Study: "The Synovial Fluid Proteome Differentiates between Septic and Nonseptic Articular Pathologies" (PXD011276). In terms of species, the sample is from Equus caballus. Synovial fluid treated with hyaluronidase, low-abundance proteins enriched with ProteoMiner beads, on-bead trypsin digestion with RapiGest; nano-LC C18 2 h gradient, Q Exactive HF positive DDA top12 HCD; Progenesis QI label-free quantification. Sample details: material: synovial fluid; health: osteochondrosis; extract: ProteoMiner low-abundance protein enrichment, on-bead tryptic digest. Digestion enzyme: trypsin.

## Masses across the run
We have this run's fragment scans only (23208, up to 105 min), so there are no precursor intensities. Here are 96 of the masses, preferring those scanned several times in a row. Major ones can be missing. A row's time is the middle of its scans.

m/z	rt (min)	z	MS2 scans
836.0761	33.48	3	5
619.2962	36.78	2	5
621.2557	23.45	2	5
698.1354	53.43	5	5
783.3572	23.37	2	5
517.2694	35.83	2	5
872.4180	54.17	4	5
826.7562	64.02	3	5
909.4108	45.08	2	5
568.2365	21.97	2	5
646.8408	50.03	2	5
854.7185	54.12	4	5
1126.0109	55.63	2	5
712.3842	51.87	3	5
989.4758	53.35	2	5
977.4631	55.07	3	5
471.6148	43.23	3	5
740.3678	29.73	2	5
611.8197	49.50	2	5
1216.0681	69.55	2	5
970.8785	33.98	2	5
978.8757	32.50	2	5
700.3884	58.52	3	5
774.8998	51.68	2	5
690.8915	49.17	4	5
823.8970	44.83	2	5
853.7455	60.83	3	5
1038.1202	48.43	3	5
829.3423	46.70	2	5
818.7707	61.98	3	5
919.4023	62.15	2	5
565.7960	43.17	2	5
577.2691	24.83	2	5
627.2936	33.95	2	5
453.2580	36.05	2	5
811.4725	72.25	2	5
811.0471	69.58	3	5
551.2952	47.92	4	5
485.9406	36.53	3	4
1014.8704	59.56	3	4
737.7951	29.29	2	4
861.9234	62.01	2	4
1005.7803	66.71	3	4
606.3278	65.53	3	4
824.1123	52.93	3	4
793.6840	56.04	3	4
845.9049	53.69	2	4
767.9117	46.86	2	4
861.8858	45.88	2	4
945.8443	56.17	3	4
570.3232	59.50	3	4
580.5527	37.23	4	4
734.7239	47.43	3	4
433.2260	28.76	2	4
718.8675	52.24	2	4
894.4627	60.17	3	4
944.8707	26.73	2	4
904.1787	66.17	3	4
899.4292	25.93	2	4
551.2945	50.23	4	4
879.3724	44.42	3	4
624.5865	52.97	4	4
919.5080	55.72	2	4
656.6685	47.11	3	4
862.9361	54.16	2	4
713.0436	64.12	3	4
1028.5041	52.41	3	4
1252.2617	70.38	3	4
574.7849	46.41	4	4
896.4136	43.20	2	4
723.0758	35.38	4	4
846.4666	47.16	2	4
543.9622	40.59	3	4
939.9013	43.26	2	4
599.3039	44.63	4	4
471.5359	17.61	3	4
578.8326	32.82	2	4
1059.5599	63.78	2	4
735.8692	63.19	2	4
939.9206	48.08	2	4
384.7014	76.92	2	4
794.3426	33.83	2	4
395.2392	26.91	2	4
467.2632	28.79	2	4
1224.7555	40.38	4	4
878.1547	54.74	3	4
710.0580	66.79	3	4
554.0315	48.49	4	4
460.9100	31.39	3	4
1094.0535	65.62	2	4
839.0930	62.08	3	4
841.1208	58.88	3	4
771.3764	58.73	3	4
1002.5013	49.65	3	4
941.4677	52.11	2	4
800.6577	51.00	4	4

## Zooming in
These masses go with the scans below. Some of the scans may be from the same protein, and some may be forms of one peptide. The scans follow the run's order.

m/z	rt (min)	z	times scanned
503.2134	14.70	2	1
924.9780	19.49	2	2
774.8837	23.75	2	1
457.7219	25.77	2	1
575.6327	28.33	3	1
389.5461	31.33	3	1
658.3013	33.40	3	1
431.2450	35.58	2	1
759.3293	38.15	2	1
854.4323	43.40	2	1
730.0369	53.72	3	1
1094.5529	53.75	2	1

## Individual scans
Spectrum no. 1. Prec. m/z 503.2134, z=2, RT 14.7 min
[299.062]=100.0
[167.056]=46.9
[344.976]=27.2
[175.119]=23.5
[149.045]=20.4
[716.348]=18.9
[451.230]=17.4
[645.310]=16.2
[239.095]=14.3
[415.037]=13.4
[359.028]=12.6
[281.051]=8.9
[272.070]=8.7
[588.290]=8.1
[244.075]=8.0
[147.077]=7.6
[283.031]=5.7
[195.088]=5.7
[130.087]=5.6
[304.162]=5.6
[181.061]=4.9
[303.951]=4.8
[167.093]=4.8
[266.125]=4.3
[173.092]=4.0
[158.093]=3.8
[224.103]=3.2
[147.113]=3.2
Candidates:
1. EC(+57.02)AGHFER: 99%
Protein: Sulfhydryl oxidase (QSOX1, A0A9L0S1K0)
Assignments: 158.093 y1-NH3, 175.119 y1, 266.125 internal-AGH, 272.070 b2-H2O, 304.162 y2, 451.230 y3, 588.290 y4, 645.310 y5, 716.348 y6

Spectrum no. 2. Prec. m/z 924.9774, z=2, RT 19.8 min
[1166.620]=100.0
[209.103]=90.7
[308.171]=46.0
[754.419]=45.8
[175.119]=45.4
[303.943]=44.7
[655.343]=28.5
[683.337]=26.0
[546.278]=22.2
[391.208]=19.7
Candidates:
1. AHVTHHPISDHEVTLR: 90%
Protein: Ig-like domain-containing protein (A0A3Q2HJE2)
Assignments: 175.119 y1, 209.103 b2, 308.171 b3, 391.208 b4-H2O, 546.278 b5, 655.343 a6, 683.337 b6, 754.419 y6, 1166.620 y10

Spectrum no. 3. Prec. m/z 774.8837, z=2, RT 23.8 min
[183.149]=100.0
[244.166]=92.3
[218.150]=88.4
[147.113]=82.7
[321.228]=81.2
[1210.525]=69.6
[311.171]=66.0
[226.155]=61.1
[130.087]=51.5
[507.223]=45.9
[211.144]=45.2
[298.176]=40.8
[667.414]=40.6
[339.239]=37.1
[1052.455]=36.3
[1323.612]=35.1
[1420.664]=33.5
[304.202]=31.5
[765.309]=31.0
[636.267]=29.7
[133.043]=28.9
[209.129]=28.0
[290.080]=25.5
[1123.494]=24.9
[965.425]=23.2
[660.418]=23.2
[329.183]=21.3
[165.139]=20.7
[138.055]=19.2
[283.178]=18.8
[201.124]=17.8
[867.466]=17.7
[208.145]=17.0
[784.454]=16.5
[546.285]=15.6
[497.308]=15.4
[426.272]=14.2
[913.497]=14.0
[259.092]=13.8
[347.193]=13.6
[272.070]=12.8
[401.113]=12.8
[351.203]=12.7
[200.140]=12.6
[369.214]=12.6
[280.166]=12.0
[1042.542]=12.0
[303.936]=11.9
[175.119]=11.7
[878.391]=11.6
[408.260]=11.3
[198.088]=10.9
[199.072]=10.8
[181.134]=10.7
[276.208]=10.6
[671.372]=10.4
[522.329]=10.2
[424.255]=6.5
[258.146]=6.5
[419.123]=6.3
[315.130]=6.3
Candidates:
1. KPLSASSIEEC(+57.02)EAK: 99%
Protein: Plasminogen (PLG, A0A9L0SQ87)
Assignments: 130.087 y1-NH3, 133.043 imm C(cam), 147.113 y1, 183.149 internal-PL-CO, 200.140 y2-H2O, 201.124 y2-NH3, 208.145 b2-H2O, 209.129 b2-NH3, 211.144 internal-PL, 218.150 y2, 226.155 b2, 259.092 internal-EE, 272.070 internal-EC(+57.02)-H2O, 280.166 internal-PLS-H2O, 290.080 internal-EC(+57.02), 298.176 internal-PLS, 321.228 b3-H2O, 329.183 y3-H2O, 339.239 b3, 347.193 y3, 369.214 internal-PLSA, 401.113 internal-EEC(+57.02)-H2O, 408.260 b4-H2O, 419.123 internal-EEC(+57.02), 426.272 b4, 497.308 b5, 507.223 y4, 636.267 y5, 671.372 b7, 765.309 y6, 784.454 b8, 878.391 y7, 913.497 b9, 965.425 y8, 1042.542 b10, 1052.455 y9, 1123.494 y10, 1210.525 y11, 1323.612 y12, 1420.664 y13

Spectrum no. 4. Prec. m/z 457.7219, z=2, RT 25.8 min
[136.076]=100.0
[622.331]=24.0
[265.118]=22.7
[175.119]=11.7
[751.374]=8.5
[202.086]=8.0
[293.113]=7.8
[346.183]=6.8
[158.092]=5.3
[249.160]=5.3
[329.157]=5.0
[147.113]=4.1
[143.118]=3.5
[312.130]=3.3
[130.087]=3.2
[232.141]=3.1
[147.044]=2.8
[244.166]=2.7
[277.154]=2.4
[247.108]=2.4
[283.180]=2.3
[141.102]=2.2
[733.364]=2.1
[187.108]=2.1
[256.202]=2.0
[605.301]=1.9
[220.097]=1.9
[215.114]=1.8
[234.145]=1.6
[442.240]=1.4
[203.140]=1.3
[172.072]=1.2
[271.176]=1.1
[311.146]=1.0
Candidates:
1. YEYLNGR: 99%
Protein: Plasminogen (PLG, A0A9L0SQ87)
Assignments: 136.076 imm Y, 158.092 y1-NH3, 172.072 internal-NG, 175.119 y1, 215.114 y2-NH3, 232.141 y2, 249.160 internal-YL-CO, 265.118 a2, 277.154 internal-YL, 293.113 b2, 329.157 y3-NH3, 346.183 y3, 442.240 y4-NH3, 605.301 y5-NH3, 622.331 y5, 733.364 y6-H2O, 751.374 y6

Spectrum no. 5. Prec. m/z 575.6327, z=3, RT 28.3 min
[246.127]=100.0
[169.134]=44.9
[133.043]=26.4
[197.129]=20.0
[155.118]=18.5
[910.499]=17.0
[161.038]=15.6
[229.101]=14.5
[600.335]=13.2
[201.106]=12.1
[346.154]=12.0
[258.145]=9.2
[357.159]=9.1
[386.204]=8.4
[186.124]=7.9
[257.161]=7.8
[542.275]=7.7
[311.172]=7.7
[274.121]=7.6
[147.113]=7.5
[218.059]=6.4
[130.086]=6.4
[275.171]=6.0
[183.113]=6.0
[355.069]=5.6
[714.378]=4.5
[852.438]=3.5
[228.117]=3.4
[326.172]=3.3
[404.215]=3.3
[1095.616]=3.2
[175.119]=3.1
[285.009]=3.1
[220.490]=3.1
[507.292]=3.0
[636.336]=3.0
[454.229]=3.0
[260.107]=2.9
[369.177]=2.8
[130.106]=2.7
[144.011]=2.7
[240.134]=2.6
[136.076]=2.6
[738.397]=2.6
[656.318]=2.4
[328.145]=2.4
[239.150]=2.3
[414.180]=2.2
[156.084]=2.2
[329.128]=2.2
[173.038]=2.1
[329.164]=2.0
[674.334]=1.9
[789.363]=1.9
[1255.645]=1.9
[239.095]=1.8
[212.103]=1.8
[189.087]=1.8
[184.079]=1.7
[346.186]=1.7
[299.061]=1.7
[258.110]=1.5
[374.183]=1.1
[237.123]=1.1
Candidates:
1. C(+57.02)LPVC(+57.02)GKPVNPVEQK: 99%
Protein: Complement C1r subcomponent (C1R, F6Z5L1)
Assignments: 130.086 y1-NH3, 133.043 a1, 147.113 y1, 169.134 internal-PV-CO, 186.124 internal-GK, 197.129 internal-PV, 212.103 internal-NP, 218.059 internal-C(+57.02)G, 246.127 a2, 257.161 y2-H2O, 258.110 internal-EQ, 258.145 y2-NH3, 260.107 internal-VC(+57.02), 274.121 b2, 275.171 y2, 311.172 internal-PVN, 326.172 internal-PVE, 346.154 internal-C(+57.02)GK, 357.159 internal-PVC(+57.02), 386.204 y3-H2O, 404.215 y3, 414.180 internal-PVC(+57.02)G, 454.229 internal-PVEQ, 507.292 internal-PVNPV, 542.275 internal-PVC(+57.02)GK, 600.335 y5, 636.336 internal-PVNPVE, 714.378 y6, 910.499 y8, 1095.616 y10, 1255.645 y11

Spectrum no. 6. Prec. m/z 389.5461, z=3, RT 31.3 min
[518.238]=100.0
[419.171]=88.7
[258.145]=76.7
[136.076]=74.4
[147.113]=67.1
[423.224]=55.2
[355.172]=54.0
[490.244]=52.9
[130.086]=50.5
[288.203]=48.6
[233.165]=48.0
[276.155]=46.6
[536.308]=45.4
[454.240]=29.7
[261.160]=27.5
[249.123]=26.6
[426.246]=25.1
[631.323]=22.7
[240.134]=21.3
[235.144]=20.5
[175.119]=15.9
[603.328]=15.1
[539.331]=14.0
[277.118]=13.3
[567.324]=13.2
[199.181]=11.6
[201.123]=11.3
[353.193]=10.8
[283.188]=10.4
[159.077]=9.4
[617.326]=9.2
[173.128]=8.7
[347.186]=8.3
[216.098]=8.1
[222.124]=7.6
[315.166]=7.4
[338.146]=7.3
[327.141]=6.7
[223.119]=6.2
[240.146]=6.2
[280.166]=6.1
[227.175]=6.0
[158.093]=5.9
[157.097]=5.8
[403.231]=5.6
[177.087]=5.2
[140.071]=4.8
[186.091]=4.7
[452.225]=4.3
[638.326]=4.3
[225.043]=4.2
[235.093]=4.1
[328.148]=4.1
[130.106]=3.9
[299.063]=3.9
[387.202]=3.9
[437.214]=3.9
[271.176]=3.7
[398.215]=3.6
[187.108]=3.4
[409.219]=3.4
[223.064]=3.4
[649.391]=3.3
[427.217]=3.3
Candidates:
1. M(+15.99)RDVILFEK: 99%
Protein: Plasminogen (PLG, A0A9L0SQ87)
Assignments: 130.086 y1-NH3, 147.113 y1, 199.181 internal-IL-CO, 227.175 internal-IL, 233.165 internal-LF-CO, 240.146 b2-CH4SO, 249.123 internal-FE-CO, 258.145 y2-H2O, 261.160 internal-LF, 276.155 y2, 277.118 internal-FE, 355.172 b3-CH4SO, 419.171 b3, 423.224 y3, 454.240 b4-CH4SO, 490.244 a4, 518.238 b4, 536.308 y4, 567.324 b5-CH4SO, 603.328 a5, 631.323 b5, 649.391 y5

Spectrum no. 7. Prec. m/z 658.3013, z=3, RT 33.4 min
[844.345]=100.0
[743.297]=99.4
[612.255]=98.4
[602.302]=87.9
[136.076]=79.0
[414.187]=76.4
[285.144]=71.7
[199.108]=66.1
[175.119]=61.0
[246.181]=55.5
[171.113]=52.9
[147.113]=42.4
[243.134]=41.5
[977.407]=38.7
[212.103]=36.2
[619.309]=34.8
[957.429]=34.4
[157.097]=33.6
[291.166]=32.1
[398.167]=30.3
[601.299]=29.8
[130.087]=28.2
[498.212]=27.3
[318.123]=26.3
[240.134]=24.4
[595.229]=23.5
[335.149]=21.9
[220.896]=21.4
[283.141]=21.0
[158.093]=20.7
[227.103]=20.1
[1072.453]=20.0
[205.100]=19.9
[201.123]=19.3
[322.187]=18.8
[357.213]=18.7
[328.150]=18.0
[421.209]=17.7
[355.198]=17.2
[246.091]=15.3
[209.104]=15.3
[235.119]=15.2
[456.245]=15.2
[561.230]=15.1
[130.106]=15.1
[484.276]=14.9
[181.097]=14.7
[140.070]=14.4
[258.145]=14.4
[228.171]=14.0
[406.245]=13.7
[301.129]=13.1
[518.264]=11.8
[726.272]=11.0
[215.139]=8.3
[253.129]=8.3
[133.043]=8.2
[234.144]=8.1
Candidates:
1. TPEKYPNADLTMNYC(+57.02)R: 99%
Protein: Plasminogen (PLG, A0A9L0SQ87)
Assignments: 133.043 imm C(cam), 136.076 imm Y, 158.093 y1-NH3, 171.113 a2, 175.119 y1, 181.097 b2-H2O, 199.108 b2, 212.103 internal-PN, 215.139 internal-LT, 227.103 internal-PE, 240.134 internal-EK-H2O, 246.091 internal-MN, 258.145 internal-EK, 283.141 internal-PNA, 318.123 y2-NH3, 328.150 b3, 335.149 y2, 355.198 internal-PEK, 398.167 internal-PNAD, 421.209 internal-EKY, 456.245 b4, 498.212 y3, 518.264 internal-PEKY, 595.229 y4-NH3, 601.299 b5-H2O, 612.255 y4, 619.309 b5, 726.272 y5-NH3, 743.297 y5, 844.345 y6, 957.429 y7, 1072.453 y8

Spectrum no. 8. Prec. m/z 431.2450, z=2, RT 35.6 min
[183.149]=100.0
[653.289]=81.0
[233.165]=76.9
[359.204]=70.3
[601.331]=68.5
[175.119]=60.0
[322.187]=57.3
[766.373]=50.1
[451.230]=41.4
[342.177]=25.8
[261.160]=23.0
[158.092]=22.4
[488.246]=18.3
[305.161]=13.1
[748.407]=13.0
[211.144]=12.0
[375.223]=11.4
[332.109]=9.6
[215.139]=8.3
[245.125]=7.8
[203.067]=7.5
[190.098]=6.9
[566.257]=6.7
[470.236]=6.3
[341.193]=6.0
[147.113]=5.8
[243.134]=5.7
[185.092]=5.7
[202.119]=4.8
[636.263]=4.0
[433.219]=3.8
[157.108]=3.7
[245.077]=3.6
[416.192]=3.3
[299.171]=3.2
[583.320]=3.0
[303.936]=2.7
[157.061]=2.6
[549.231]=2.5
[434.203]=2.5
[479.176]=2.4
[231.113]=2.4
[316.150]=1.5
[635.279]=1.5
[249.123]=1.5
Candidates:
1. LFLEPSR: 95%
Protein: Plasminogen (PLG, A0A9L0SQ87)
Assignments: 157.108 y1-H2O, 158.092 y1-NH3, 175.119 y1, 185.092 internal-PS, 215.139 internal-LE-CO, 233.165 a2, 243.134 internal-LE, 245.125 y2-NH3, 261.160 b2, 341.193 y3-H2O, 342.177 y3-NH3, 359.204 y3, 470.236 y4-H2O, 488.246 y4, 583.320 y5-H2O, 601.331 y5

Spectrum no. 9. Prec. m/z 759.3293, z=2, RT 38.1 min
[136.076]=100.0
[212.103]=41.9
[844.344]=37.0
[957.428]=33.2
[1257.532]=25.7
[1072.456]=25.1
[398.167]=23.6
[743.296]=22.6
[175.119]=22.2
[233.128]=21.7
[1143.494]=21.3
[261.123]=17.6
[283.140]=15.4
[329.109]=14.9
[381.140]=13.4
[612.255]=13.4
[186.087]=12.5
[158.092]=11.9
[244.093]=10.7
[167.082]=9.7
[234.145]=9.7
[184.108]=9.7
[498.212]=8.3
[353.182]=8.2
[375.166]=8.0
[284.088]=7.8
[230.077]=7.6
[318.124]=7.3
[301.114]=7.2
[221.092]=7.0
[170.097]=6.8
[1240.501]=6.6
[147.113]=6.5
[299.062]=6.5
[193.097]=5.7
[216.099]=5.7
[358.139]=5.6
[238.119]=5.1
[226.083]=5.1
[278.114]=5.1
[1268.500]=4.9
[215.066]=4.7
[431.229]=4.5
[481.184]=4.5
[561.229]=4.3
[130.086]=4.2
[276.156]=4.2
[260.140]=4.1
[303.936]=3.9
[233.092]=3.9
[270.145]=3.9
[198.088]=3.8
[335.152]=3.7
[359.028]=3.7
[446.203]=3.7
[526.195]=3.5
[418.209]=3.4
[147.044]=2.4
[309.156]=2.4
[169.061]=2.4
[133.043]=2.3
Against scan 7, this peptide measures about 455.24 Da lighter. Recurring here: that scan's y1, y2, y3, y4, y5, y6, y7 and y8.
Candidates:
1. YPNADLTMNYC(+57.02)R: 99%
Protein: Plasminogen (PLG, A0A9L0SQ87)
Assignments: 133.043 imm C(cam), 136.076 imm Y, 158.092 y1-NH3, 175.119 y1, 184.108 internal-PN-CO, 186.087 internal-NA, 212.103 internal-PN, 233.128 a2, 261.123 b2, 278.114 internal-NY, 283.140 internal-PNA, 301.114 internal-NAD, 318.124 y2-NH3, 335.152 y2, 358.139 b3-NH3, 375.166 b3, 398.167 internal-PNAD, 418.209 a4, 446.203 b4, 481.184 y3-NH3, 498.212 y3, 561.229 b5, 612.255 y4, 743.296 y5, 844.344 y6, 957.428 y7, 1072.456 y8, 1143.494 y9, 1240.501 y10-NH3, 1257.532 y10

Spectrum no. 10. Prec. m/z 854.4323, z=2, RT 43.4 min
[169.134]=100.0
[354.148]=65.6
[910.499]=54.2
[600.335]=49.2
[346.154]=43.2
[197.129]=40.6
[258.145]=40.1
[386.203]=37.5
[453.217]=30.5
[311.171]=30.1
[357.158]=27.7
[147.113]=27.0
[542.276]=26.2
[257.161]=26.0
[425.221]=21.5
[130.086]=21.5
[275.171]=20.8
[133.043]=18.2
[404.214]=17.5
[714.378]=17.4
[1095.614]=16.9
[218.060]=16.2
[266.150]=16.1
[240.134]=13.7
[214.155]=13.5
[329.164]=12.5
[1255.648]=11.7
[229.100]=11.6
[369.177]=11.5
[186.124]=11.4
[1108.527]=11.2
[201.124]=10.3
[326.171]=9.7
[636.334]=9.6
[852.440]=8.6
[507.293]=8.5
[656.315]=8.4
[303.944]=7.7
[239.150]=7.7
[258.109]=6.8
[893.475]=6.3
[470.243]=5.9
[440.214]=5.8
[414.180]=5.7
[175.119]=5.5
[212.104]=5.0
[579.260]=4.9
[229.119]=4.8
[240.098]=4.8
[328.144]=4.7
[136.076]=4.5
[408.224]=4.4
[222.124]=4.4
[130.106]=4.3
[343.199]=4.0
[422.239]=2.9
Compared with scan 5, the neutral mass is about 17.03 Da lighter. Shared peaks include scan 5's y1, y2, y3, y5, y6, y8, y10 and y11.
Candidates:
1. C(+39.99)LPVC(+57.02)GKPVNPVEQK: 70%
Protein: Complement C1r subcomponent (C1R, F6Z5L1), if the peptide is right
Assignments: 130.086 y1-NH3, 133.043 imm C(cam), 147.113 y1, 169.134 internal-PV-CO, 186.124 internal-GK, 197.129 internal-PV, 201.124 internal-VE-CO, 212.104 internal-NP, 218.060 internal-C(+57.02)G, 229.100 a2, 229.119 internal-VE, 240.098 internal-EQ-H2O, 257.161 y2-H2O, 258.109 internal-EQ, 258.145 y2-NH3, 275.171 y2, 311.171 internal-PVN, 326.171 internal-PVE, 346.154 internal-C(+57.02)GK, 354.148 b3, 357.158 internal-PVC(+57.02), 386.203 y3-H2O, 404.214 y3, 408.224 internal-PVNP, 414.180 internal-PVC(+57.02)G, 425.221 a4, 440.214 internal-NPVE, 453.217 b4, 470.243 internal-LPVC(+57.02), 507.293 internal-PVNPV, 542.276 internal-PVC(+57.02)GK, 600.335 y5, 636.334 internal-PVNPVE, 714.378 y6, 893.475 y8-NH3, 910.499 y8, 1095.614 y10, 1108.527 b10, 1255.648 y11

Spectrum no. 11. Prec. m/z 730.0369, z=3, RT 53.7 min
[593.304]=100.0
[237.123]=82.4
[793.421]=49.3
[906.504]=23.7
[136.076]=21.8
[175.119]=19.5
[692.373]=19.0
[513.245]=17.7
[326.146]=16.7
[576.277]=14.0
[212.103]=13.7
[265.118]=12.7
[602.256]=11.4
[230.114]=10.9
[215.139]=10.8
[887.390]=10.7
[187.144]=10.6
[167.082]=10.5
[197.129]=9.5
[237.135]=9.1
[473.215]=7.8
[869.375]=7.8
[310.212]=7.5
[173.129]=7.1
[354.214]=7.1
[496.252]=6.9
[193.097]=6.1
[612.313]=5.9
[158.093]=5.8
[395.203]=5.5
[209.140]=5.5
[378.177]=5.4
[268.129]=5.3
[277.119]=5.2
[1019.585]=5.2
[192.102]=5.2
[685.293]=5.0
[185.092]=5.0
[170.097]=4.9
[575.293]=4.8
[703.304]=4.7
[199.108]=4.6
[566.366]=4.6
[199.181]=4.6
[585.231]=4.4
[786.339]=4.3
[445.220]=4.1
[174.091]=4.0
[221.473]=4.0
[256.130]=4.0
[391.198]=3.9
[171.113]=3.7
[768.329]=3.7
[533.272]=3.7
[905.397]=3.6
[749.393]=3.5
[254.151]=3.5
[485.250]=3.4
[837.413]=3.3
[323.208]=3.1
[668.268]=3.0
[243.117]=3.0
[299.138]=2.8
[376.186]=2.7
Candidates:
1. TYPNNFETTTLITVPTGYR: 99%
Protein: Complement C1r subcomponent (C1R, F6Z5L1)
Assignments: 136.076 imm Y, 158.093 y1-NH3, 171.113 internal-PT-CO, 175.119 y1, 187.144 internal-TL-CO, 197.129 internal-VP, 199.108 internal-PT, 212.103 internal-PN, 215.139 internal-TL, 237.123 a2, 256.130 internal-PTG, 265.118 b2, 277.119 internal-FE, 326.146 internal-PNN, 378.177 y3-NH3, 395.203 y3, 473.215 internal-PNNF, 496.252 y4, 575.293 y5-H2O, 576.277 y5-NH3, 593.304 y5, 602.256 internal-PNNFE, 692.373 y6, 703.304 internal-PNNFET, 793.421 y7, 906.504 y8, 1019.585 y9

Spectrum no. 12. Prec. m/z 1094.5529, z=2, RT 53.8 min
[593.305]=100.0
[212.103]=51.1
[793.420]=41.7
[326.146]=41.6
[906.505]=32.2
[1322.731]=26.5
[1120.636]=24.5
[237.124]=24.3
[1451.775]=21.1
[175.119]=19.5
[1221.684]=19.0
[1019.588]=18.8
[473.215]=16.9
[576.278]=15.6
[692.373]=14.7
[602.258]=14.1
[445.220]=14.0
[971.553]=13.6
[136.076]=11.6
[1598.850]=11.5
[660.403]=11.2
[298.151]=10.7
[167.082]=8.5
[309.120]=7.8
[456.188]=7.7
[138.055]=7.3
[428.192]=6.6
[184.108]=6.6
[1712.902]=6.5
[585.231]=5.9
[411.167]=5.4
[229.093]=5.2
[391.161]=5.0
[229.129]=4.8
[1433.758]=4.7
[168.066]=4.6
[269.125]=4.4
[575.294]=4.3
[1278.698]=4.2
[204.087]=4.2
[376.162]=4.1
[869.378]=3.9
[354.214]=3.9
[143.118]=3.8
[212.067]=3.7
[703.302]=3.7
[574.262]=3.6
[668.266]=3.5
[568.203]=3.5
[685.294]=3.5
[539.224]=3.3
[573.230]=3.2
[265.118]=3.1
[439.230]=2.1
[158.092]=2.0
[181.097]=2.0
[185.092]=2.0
Same neutral mass as scan 11, at another charge and at about the same time. Recurring here: scan 11's b2, y1, y5, y6, y7, y8 and y9.
Candidates:
1. TYPNNFETTTLITVPTGYR: 99%
Protein: Complement C1r subcomponent (C1R, F6Z5L1)
Assignments: 136.076 imm Y, 158.092 y1-NH3, 175.119 y1, 184.108 internal-PN-CO, 212.103 internal-PN, 229.093 internal-NN, 237.124 a2, 265.118 b2, 326.146 internal-PNN, 376.162 internal-NNF, 391.161 internal-NFE, 473.215 internal-PNNF, 573.230 b5-NH3, 575.294 y5-H2O, 576.278 y5-NH3, 593.305 y5, 602.258 internal-PNNFE, 692.373 y6, 703.302 internal-PNNFET, 793.420 y7, 906.505 y8, 1019.588 y9, 1120.636 y10, 1221.684 y11, 1322.731 y12, 1433.758 y13-H2O, 1451.775 y13, 1598.850 y14

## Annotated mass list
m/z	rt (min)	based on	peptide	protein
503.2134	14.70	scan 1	EC(+57.02)AGHFER	QSOX1
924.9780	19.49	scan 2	AHVTHHPISDHEVTLR	Ig-like domain-containing protein (A0A3Q2HJE2)
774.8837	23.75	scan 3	KPLSASSIEEC(+57.02)EAK	PLG
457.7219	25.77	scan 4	YEYLNGR	PLG
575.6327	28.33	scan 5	C(+57.02)LPVC(+57.02)GKPVNPVEQK	C1R
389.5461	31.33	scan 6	M(+15.99)RDVILFEK	PLG
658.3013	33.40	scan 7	TPEKYPNADLTMNYC(+57.02)R	PLG
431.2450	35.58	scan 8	LFLEPSR	PLG
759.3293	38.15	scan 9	YPNADLTMNYC(+57.02)R	PLG
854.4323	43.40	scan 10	C(+39.99)LPVC(+57.02)GKPVNPVEQK (uncertain)	C1R, if the peptide is right
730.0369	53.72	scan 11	TYPNNFETTTLITVPTGYR	C1R
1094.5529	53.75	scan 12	TYPNNFETTTLITVPTGYR	C1R

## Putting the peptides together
- Scans 3, 4, 6, 7, 8 and 9: 6 peptides of Plasminogen (PLG, A0A9L0SQ87). These scans cover residues 106-119, 155-163, 479-494, 725-731 and 800-806 of its 878 residues.
- Scans 5, 11 and 12: 2 peptides of Complement C1r subcomponent (C1R, F6Z5L1). These scans cover residues 38-56 and 448-462 of its 706 residues. Scan 10 may belong here too.